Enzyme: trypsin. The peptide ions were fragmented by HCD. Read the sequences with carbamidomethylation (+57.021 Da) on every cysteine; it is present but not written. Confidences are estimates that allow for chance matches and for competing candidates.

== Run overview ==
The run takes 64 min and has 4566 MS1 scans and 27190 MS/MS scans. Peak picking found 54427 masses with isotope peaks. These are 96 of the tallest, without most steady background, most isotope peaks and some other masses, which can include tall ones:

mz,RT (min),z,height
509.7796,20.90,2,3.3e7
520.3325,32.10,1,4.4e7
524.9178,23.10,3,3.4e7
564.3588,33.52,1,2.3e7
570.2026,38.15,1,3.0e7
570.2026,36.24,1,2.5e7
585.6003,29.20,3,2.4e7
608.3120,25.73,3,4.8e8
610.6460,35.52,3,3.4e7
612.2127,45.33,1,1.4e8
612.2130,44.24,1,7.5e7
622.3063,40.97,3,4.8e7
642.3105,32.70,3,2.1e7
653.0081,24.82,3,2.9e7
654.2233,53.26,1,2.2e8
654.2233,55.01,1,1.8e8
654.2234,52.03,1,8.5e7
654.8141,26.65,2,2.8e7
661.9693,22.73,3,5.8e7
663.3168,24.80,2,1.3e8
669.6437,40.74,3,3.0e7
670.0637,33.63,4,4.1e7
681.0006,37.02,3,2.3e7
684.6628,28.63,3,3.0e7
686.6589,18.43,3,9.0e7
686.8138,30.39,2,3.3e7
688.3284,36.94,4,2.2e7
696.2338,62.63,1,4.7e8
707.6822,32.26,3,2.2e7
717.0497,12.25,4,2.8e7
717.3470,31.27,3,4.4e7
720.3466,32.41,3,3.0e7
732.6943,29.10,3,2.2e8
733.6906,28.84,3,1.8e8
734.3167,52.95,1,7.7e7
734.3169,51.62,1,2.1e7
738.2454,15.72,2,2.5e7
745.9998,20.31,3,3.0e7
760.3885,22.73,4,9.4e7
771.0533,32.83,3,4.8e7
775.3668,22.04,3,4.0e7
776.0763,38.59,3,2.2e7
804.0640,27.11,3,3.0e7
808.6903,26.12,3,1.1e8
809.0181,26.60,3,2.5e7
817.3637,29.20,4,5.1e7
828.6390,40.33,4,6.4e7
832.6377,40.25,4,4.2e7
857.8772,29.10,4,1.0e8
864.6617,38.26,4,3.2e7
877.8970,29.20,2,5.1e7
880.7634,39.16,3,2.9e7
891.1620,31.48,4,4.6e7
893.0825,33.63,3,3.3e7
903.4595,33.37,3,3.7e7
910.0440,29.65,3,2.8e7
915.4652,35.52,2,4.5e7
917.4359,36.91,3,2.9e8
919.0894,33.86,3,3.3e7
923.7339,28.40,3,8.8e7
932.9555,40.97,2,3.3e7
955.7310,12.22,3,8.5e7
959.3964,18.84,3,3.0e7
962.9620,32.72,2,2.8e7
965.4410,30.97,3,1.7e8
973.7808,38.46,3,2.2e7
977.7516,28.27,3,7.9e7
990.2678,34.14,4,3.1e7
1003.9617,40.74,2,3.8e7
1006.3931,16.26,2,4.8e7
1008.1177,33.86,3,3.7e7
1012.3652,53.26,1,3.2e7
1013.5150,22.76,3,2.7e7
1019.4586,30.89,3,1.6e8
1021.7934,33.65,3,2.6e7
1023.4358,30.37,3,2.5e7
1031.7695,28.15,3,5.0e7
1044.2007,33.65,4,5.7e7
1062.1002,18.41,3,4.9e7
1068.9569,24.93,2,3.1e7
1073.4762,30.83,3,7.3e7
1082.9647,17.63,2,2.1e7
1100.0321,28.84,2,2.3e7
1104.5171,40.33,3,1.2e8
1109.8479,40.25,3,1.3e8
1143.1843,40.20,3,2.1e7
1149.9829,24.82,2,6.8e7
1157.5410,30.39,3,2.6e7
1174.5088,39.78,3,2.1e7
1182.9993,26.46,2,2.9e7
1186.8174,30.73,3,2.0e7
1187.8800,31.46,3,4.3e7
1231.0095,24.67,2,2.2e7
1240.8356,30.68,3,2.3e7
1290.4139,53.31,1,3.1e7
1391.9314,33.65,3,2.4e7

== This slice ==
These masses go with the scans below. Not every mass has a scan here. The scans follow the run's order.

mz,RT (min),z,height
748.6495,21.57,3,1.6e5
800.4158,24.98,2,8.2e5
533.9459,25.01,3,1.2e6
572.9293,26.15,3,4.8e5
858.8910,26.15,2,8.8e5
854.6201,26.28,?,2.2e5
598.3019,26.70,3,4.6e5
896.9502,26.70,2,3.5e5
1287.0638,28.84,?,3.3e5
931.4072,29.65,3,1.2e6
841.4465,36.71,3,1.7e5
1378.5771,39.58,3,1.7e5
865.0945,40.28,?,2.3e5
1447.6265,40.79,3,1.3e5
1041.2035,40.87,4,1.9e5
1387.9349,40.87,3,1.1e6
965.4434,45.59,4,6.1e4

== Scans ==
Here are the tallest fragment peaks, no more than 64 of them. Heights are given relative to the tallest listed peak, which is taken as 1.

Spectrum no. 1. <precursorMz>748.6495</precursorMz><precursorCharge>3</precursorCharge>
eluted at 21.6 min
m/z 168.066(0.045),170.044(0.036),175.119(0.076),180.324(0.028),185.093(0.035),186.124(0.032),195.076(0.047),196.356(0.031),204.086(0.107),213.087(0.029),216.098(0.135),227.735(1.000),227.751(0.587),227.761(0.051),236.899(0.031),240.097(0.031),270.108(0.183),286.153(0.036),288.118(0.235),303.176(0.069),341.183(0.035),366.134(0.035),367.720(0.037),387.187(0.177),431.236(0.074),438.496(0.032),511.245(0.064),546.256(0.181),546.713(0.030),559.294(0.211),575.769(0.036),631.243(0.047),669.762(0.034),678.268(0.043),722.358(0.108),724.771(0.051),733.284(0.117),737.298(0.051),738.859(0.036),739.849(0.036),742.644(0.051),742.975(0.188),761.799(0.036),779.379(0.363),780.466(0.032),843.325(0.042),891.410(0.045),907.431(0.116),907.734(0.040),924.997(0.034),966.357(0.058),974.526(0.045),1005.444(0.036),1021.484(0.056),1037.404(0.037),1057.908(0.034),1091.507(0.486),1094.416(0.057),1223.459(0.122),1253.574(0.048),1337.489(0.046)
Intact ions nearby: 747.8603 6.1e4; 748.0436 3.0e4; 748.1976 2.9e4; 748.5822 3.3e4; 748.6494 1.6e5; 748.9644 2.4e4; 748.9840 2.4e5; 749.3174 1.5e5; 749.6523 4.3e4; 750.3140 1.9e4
Peak assignments:
- y6, 779.379
- y4, 559.294
- parent-NH3+++, 742.975
- b2, 216.098
- b11, 1223.459
- b13++, 733.284
- y7, 907.431
- y5, 722.358
- y1, 175.119
- y3, 431.236
- y2, 303.176
- y8++, 511.245
- b8, 966.357
- b10, 1094.416
- y8, 1021.484
- parent-H2O+++, 742.644
- b13-NH3++, 724.771
- b5, 631.243
- b15++, 843.325
- b9, 1037.404
- y9++, 575.769
- y2-NH3, 286.153
- b14++, 761.799
ID: TNYDHYGDAGENQGYQQQR 99%

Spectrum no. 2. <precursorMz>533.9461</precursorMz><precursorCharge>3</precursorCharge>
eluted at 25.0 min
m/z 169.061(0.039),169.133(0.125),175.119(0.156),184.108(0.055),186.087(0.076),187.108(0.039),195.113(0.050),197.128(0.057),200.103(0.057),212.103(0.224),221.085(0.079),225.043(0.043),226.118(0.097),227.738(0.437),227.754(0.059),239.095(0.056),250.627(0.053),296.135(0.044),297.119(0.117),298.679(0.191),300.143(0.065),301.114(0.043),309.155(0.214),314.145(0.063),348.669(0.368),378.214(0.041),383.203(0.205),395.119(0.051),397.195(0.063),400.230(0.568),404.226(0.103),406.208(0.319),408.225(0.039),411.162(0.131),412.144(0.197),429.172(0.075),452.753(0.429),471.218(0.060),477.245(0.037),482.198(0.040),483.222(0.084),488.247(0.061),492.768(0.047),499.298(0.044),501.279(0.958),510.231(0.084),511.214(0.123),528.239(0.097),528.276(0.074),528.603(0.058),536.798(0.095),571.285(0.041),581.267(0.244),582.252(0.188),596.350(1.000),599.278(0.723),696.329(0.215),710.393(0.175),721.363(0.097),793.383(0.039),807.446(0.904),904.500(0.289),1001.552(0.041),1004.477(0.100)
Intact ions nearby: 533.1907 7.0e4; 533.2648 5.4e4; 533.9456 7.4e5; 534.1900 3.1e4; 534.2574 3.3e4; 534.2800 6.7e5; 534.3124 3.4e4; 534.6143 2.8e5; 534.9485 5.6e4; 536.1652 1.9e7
Peak assignments:
- y5, 596.350
- y9++, 501.279
- y7, 807.446
- b6, 599.278
- y3, 400.230
- y8++, 452.753
- PPPN internal, 406.208
- y8, 904.500
- b6-H2O, 581.267
- PN internal, 212.103
- b7, 696.329
- PPN internal, 309.155
- y3-NH3, 383.203
- b4-NH3, 412.144
- y5++, 298.679
- b6-NH3, 582.252
- y6, 710.393
- y1, 175.119
- b4-H2O, 411.162
- PV-CO internal, 169.133
- b5-NH3, 511.214
- b3-NH3, 297.119
- y7++, 404.226
- b10, 1004.477
- PQ internal, 226.118
- b5, 528.239
- y10++, 536.798
- b5-H2O, 510.231
- b2, 186.087
- b4, 429.172
- b3, 314.145
- PV internal, 197.128
- PN-CO internal, 184.108
- PP internal, 195.113
- y9-NH3++, 492.768
- b3-H2O, 296.135
- y4, 499.298
- GQD internal, 301.114
- y9, 1001.552
- a6, 571.285
- b2-NH3, 169.061
- PNPV internal, 408.225
- b8, 793.383
ID: QGQDVAPPPNPVPQR 99%

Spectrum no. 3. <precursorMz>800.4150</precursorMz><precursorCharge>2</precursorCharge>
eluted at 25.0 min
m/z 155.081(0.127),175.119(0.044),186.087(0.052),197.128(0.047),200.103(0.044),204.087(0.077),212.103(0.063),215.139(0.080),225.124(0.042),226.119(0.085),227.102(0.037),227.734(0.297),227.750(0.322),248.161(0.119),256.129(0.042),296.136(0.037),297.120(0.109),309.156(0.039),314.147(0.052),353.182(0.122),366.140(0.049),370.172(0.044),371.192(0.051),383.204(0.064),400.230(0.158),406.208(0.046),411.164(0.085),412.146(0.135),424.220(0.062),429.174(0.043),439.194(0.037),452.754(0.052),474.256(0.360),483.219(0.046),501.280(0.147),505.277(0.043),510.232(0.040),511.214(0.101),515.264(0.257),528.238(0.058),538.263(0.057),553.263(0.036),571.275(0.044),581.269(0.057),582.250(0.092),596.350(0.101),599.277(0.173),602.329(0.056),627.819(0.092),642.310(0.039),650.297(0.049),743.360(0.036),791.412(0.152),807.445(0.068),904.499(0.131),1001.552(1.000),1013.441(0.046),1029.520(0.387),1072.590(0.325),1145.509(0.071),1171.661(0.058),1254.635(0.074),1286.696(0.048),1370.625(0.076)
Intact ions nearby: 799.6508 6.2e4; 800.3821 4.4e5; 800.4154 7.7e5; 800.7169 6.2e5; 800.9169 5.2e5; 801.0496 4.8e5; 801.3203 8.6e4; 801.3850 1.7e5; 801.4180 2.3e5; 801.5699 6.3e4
The same neutral mass as scan 2, in a different charge state and at about the same time. Recurring here: scan 2's y1, y3, y5, y7, y8, y8++, y9 and y9++.
Peak assignments:
- y9, 1001.552
- y10, 1072.590
- b6, 599.277
- y3, 400.230
- parent-H2O++, 791.412
- y9++, 501.280
- b4-NH3, 412.146
- y8, 904.499
- b3-NH3, 297.120
- y5, 596.350
- b5-NH3, 511.214
- b6-NH3, 582.250
- b4-H2O, 411.164
- PQ internal, 226.119
- y7, 807.445
- y3-NH3, 383.204
- PN internal, 212.103
- y11, 1171.661
- b5, 528.238
- b6-H2O, 581.269
- PPPNPV internal, 602.329
- b2, 186.087
- b3, 314.147
- y8++, 452.754
- y12, 1286.696
- PV internal, 197.128
- PPPN internal, 406.208
- y1, 175.119
- PPNPV internal, 505.277
- b4, 429.174
- b5-H2O, 510.232
- PPN internal, 309.156
- b3-H2O, 296.136
ID: QGQDVAPPPNPVPQR 99%
Apparently also in the isolation window: ELQAEATSSNNPGAPGTNSVPETK [z=3] - y2 248.161, b3 371.192, y4 474.256, b5 571.275, b6 642.310, b7 743.360, y10 1029.520, b11 1145.509, y13 1254.635, b14 1370.625

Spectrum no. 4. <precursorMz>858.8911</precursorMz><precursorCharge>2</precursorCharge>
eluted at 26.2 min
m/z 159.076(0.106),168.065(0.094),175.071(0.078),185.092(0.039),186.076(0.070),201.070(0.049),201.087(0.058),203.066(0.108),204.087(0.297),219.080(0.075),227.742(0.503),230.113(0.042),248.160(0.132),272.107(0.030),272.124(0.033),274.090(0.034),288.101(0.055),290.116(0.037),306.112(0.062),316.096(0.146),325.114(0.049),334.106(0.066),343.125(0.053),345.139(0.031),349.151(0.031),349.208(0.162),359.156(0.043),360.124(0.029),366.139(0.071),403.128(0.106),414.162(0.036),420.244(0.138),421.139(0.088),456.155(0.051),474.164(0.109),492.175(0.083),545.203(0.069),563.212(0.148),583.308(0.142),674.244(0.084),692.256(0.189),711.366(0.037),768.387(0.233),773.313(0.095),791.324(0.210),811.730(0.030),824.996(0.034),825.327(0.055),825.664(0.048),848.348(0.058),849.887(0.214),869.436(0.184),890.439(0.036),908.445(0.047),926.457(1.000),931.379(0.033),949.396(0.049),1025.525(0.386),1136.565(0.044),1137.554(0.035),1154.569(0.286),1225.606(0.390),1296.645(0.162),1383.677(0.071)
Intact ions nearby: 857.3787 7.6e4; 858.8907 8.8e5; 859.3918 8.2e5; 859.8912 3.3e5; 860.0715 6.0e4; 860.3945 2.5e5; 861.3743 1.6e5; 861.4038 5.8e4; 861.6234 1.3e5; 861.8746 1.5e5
Peak assignments:
- y9, 926.457
- y12, 1225.606
- y10, 1025.525
- y11, 1154.569
- y7, 768.387
- parent-H2O++, 849.887
- b8, 791.324
- b7, 692.256
- y8, 869.436
- y3, 349.208
- y13, 1296.645
- b6, 563.212
- b3-H2O, 316.096
- y5, 583.308
- y4, 420.244
- y2, 248.160
- b5-H2O, 474.164
- b2, 203.066
- b4-H2O, 403.128
- SA internal, 159.076
- b8-H2O, 773.313
- b4, 421.139
- b7-H2O, 674.244
- b5, 492.175
- a2, 175.071
- SM internal, 219.080
- y14, 1383.677
- b6-H2O, 545.203
- b3, 334.106
- a3, 306.112
- AE internal, 201.087
- b9, 848.348
- b10, 949.396
- SM-H2O internal, 201.070
- y9-H2O, 908.445
- y11-H2O, 1136.565
- SAAE internal, 359.156
- SAA internal, 230.113
- MSA internal, 290.116
- y6, 711.366
- b10-H2O, 931.379
- AAE internal, 272.124
- GQY internal, 349.151
- MSA-H2O internal, 272.107
ID: DSMSAAEVGTGQYATTK 99%

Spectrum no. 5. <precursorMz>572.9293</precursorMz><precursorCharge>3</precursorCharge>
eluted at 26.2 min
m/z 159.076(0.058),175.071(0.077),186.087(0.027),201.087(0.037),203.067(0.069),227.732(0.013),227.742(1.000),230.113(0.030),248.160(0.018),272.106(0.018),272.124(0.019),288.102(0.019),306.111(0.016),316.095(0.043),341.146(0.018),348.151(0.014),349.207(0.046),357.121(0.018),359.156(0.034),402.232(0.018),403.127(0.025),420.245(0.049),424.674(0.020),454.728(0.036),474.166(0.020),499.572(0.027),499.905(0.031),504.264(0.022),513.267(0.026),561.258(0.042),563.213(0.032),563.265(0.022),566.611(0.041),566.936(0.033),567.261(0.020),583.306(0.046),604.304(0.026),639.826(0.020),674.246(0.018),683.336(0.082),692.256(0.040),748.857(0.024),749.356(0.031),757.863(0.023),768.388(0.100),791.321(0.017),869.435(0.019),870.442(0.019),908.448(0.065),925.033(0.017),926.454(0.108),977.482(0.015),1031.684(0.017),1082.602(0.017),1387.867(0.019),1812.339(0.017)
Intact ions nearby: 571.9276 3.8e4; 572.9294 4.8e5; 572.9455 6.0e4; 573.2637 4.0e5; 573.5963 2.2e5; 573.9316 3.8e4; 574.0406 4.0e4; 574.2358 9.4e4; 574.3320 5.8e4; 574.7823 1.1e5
The same neutral mass as scan 4, at another charge and at about the same time. Shared peaks include scan 4's b8, y2, y3, y4, y5, y7, y8 and y9.
Peak assignments:
- y9, 926.454
- y7, 768.388
- y14-H2O++, 683.336
- a2, 175.071
- b2, 203.067
- y9-H2O, 908.448
- SA internal, 159.076
- y4, 420.245
- y3, 349.207
- y5, 583.306
- b3-H2O, 316.095
- b7, 692.256
- AE internal, 201.087
- y9-H2O++, 454.728
- SAAE internal, 359.156
- b6, 563.213
- y15-H2O++ isotope, 749.356
- SAA internal, 230.113
- GQ internal, 186.087
- y10++, 513.267
- y12-H2O++, 604.304
- b4-H2O, 403.127
- y15-H2O++, 748.857
- y15++, 757.863
- y10-H2O++, 504.264
- b5-H2O, 474.166
- y13-H2O++, 639.826
- y8 isotope, 870.442
- AAE internal, 272.124
- y8, 869.435
- y2, 248.160
- b7-H2O, 674.246
- y4-H2O, 402.232
- b8, 791.321
- a3, 306.111
ID: DSMSAAEVGTGQYATTK 99%

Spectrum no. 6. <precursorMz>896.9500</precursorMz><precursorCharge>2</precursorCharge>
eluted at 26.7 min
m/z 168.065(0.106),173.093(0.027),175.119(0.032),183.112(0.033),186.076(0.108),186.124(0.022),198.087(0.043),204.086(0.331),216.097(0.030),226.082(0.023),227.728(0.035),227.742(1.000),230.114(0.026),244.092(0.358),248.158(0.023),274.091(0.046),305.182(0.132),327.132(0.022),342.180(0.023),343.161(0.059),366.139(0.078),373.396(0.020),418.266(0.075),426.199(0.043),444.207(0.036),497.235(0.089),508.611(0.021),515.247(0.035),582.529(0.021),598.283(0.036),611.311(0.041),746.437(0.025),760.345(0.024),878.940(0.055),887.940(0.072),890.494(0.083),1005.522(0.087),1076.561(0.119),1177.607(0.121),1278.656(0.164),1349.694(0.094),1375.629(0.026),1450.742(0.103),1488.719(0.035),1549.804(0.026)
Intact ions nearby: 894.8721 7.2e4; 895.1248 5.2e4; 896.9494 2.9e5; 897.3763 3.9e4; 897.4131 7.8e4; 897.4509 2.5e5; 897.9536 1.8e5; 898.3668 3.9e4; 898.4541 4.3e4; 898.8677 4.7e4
Peak assignments:
- b2, 244.092
- y13, 1278.656
- y3, 305.182
- y12, 1177.607
- y11, 1076.561
- y15, 1450.742
- y14, 1349.694
- b5-H2O, 497.235
- y10, 1005.522
- y9, 890.494
- y4, 418.266
- parent-H2O++, 887.940
- b3, 343.161
- b4-H2O, 426.199
- b4, 444.207
- b6-H2O, 598.283
- b5, 515.247
- b15, 1488.719
- a2, 216.097
- TA internal, 173.093
- TQ internal, 230.114
- b14, 1375.629
- y16, 1549.804
- y7, 746.437
- y2, 248.158
- b2-H2O, 226.082
ID: N(deam)QVTATTADGSTQVIGTK 95%

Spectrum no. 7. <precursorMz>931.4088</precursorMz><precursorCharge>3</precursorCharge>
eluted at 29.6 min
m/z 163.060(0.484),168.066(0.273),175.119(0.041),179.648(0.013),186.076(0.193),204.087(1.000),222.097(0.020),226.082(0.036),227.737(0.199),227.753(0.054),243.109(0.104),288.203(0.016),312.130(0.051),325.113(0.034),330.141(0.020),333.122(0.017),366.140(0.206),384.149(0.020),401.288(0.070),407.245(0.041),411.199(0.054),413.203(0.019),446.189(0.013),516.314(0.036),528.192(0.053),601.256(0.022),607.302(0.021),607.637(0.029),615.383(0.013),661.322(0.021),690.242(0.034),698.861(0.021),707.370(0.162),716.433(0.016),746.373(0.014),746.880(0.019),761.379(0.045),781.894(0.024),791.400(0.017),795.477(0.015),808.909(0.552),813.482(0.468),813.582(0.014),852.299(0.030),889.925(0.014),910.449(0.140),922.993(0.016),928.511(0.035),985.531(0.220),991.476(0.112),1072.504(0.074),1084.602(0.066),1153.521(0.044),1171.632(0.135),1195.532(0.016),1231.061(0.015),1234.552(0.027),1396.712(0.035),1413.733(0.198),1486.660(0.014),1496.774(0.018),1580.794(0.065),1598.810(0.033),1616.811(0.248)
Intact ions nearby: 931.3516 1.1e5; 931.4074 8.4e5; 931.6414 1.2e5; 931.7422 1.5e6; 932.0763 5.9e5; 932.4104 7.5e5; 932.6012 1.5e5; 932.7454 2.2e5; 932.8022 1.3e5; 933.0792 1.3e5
Peak assignments:
- HexNAc, 204.087
- Y1++, 808.909
- y7, 813.482
- HexNAc-2H2O, 168.066
- Y1, 1616.811
- y9, 985.531
- HexHexNAc, 366.140
- Y0, 1413.733
- HexNAc-H2O, 186.076
- Y0++, 707.370
- Y2++, 910.449
- y11, 1171.632
- Y3++, 991.476
- b2, 243.109
- Y4++, 1072.504
- y3, 401.288
- y10, 1084.602
- b4-H2O, 411.199
- Hex2HexNAc, 528.192
- b3-H2O, 312.130
- Y5++, 1153.521
- y1, 175.119
- y7++, 407.245
- y4, 516.314
- b2-NH3, 226.082
- y8, 928.511
- Y2+++ isotope, 607.637
- b6, 601.256
- Y2+++, 607.302
- Y3+++, 661.322
- b3, 330.141
- DPTV internal, 413.203
- y2, 288.203
- y6, 716.433
- y7-H2O, 795.477
- y5, 615.383
ID: N(HexNAc2Hex6)QSVGDPTVDLIR 90%

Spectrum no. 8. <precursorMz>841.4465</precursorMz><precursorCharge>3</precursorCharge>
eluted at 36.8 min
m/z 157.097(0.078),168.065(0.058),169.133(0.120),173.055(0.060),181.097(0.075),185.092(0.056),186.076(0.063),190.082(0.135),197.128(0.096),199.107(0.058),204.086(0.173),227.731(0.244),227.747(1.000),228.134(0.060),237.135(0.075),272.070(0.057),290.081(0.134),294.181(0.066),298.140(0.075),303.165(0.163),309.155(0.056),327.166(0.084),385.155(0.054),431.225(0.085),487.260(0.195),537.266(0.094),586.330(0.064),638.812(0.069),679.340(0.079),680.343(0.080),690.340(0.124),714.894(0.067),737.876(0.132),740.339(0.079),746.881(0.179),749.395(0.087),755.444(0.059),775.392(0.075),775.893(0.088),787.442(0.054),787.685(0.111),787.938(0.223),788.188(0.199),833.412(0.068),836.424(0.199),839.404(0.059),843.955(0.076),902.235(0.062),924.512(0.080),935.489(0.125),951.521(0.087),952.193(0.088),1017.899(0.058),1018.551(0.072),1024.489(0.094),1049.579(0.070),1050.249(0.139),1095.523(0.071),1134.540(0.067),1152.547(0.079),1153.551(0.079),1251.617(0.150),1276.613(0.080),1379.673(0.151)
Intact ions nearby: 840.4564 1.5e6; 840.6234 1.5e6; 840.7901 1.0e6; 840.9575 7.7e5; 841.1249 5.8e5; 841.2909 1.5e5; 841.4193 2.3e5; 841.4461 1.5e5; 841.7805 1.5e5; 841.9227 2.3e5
Peak assignments:
- y7, 836.424
- y4, 487.260
- b15++, 737.876
- y8, 935.489
- y6, 749.395
- b13, 1276.613
- b14-H2O++, 679.340
- b17++, 843.955
- b2, 237.135
- b20++, 1018.551
- b13++, 638.812
- y5, 586.330
ID: VHPIPLESGGSSDVVLVSYVPSQR 90%

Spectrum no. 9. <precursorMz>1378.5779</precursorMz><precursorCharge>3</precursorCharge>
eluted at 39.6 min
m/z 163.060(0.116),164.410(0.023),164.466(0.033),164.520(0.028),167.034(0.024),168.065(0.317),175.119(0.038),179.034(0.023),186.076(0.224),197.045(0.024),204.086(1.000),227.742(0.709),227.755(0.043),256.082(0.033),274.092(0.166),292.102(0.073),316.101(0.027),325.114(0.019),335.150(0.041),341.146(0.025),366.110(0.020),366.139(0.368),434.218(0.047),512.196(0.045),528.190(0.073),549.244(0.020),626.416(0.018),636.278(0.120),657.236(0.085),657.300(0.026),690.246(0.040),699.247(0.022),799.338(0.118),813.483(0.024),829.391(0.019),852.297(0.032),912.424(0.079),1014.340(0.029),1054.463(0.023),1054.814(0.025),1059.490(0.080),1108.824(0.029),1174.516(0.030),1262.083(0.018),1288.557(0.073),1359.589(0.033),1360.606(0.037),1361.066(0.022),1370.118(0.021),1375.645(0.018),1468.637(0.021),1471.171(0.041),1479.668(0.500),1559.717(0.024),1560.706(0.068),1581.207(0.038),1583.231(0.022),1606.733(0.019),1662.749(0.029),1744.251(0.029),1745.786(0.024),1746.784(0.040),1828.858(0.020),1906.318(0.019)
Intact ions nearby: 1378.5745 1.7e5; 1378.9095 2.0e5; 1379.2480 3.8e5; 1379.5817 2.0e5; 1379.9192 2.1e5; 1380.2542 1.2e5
Peak assignments:
- HexNAc, 204.086
- Y1++, 1479.668
- HexHexNAc, 366.139
- HexNAc-2H2O, 168.065
- HexNAc-H2O, 186.076
- y5, 636.278
- y6, 799.338
- y8, 1059.490
- y7, 912.424
- y10, 1288.557
- Hex2HexNAc, 528.190
- y3, 434.218
- y2, 335.150
- y15 isotope, 1746.784
- y1, 175.119
- Y2++, 1581.207
- y11, 1359.589
- y9, 1174.516
- PNE internal, 341.146
- y15, 1745.786
- y13, 1559.717
- y4, 549.244
ID: LPNETAGPETGESLANDFLYSDVCR, glycosylated (about 1378 Da of glycan, composition uncertain) 90%

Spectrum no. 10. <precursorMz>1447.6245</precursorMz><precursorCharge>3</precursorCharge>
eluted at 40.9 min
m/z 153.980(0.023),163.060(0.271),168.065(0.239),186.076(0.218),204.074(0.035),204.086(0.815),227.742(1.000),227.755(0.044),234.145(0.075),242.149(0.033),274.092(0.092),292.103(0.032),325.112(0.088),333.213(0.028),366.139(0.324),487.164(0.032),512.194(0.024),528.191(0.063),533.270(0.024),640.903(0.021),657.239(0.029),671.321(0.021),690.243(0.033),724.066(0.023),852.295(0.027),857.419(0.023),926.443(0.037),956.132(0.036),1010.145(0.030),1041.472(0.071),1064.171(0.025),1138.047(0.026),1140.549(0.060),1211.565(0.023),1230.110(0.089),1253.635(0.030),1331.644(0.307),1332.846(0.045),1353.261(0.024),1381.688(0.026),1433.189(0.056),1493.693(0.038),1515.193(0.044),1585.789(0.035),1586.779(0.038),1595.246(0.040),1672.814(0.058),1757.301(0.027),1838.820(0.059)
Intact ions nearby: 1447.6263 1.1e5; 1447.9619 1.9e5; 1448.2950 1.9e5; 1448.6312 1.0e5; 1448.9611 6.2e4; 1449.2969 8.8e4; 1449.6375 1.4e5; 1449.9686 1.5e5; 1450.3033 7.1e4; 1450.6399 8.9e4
Peak assignments:
- HexNAc, 204.086
- HexHexNAc, 366.139
- Y1++, 1331.644
- HexNAc-2H2O, 168.065
- HexNAc-H2O, 186.076
- NeuAc-H2O, 274.092
- Y0++, 1230.110
- y2, 234.145
- y9, 1041.472
- Hex2HexNAc, 528.191
- y10, 1140.549
- y15, 1672.814
- Y2++, 1433.189
- Y4++, 1595.246
- y14 isotope, 1586.779
- y8, 926.443
- y14, 1585.789
- b2, 242.149
- NeuAc, 292.103
- y11, 1253.635
- HexHexNAcNeuAc, 657.239
- y3, 333.213
- y12, 1381.688
- HexHexNAcFuc, 512.194
- b9-NH3, 857.419
- b7-NH3, 671.321
ID: IQFGGANVSGFQIVDYDDSLVSK, glycosylated (about 1882 Da of glycan, composition uncertain) 90%

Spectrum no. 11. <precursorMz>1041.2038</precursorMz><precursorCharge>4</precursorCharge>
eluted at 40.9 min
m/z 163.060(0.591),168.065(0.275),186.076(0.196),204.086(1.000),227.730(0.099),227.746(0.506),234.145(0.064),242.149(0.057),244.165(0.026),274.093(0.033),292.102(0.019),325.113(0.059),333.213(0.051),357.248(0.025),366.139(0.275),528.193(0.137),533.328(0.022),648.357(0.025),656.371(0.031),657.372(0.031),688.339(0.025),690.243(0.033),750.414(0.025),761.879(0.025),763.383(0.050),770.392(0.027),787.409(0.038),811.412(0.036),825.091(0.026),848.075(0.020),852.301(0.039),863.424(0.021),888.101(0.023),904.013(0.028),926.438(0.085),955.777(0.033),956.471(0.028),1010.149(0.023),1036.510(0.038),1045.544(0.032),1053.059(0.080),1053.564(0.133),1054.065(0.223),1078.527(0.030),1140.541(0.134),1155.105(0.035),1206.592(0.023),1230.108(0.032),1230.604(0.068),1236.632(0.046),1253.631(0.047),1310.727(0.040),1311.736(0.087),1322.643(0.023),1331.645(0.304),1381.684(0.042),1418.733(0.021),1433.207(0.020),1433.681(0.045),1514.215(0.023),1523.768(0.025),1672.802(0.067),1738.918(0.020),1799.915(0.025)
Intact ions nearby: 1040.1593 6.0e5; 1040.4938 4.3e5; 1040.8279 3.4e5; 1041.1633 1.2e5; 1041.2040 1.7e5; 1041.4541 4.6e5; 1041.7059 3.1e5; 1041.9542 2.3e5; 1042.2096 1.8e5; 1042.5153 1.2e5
Peak assignments:
- HexNAc, 204.086
- Y1++, 1331.645
- HexNAc-2H2O, 168.065
- HexHexNAc, 366.139
- HexNAc-H2O, 186.076
- Hex2HexNAc, 528.193
- y10, 1140.541
- y8, 926.438
- Y0++ isotope, 1230.604
- y15, 1672.802
- y2, 234.145
- b2, 242.149
- y3, 333.213
- y7, 763.383
- y11, 1253.631
- y12, 1381.684
- b8, 787.409
- Y0++, 1230.108
- b11, 1078.527
- y6, 648.357
- b7, 688.339
- Y1+++, 888.101
- b12, 1206.592
- Y3++, 1514.215
- y5, 533.328
- b14, 1418.733
ID: IQFGGANVSGFQIVDYDDSLVSK, glycosylated (about 1703 Da of glycan, composition uncertain) 90%

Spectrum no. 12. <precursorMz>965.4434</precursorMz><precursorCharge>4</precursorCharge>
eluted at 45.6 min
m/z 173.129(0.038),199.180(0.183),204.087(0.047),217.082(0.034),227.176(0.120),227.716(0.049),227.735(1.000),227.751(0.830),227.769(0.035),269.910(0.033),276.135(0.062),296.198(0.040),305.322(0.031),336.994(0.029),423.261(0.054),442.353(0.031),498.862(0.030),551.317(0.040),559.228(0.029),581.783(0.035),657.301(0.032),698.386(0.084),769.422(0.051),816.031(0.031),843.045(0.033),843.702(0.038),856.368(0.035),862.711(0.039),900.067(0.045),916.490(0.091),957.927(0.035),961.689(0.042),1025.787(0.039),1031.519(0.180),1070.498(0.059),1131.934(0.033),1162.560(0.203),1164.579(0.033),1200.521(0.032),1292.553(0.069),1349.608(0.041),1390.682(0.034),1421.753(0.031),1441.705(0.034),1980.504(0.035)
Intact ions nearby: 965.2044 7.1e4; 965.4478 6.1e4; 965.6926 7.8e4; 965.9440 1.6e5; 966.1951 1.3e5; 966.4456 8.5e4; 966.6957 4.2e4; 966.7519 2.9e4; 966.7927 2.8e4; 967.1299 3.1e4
Peak assignments:
- y9, 1162.560
- a2, 199.180
- y8, 1031.519
- b2, 227.176
- y7, 916.490
- y5, 698.386
- b24++, 1292.553
- y3, 423.261
- y6, 769.422
- y4, 551.317
- b3-H2O, 296.198
- y9++, 581.783
- b13-H2O, 1441.705
- y21++, 1200.521
ID: LISLSEQNLVDCSHDQGNQGCNGGLMDFAFQYIK 90%

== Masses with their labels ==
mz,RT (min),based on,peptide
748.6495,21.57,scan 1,TNYDHYGDAGENQGYQQQR
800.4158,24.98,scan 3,QGQDVAPPPNPVPQR
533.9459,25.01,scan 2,QGQDVAPPPNPVPQR
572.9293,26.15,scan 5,DSMSAAEVGTGQYATTK
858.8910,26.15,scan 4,DSMSAAEVGTGQYATTK
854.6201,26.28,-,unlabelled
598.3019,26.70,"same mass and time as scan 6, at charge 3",N(deam)QVTATTADGSTQVIGTK
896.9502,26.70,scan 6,N(deam)QVTATTADGSTQVIGTK
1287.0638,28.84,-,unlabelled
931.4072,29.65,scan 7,N(HexNAc2Hex6)QSVGDPTVDLIR
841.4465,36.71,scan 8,VHPIPLESGGSSDVVLVSYVPSQR
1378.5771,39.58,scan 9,"LPNETAGPETGESLANDFLYSDVCR, glycosylated (about 1378 Da of glycan, composition uncertain)"
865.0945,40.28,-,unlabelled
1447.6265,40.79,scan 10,"IQFGGANVSGFQIVDYDDSLVSK, glycosylated (about 1882 Da of glycan, composition uncertain)"
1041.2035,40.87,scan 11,"IQFGGANVSGFQIVDYDDSLVSK with an N-glycan of about 1703 Da, composition not settled"
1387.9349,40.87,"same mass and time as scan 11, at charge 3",IQFGGANVSGFQIVDYDDSLVSK plus an N-glycan near 1703 Da; its composition is open
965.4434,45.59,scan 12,LISLSEQNLVDCSHDQGNQGCNGGLMDFAFQYIK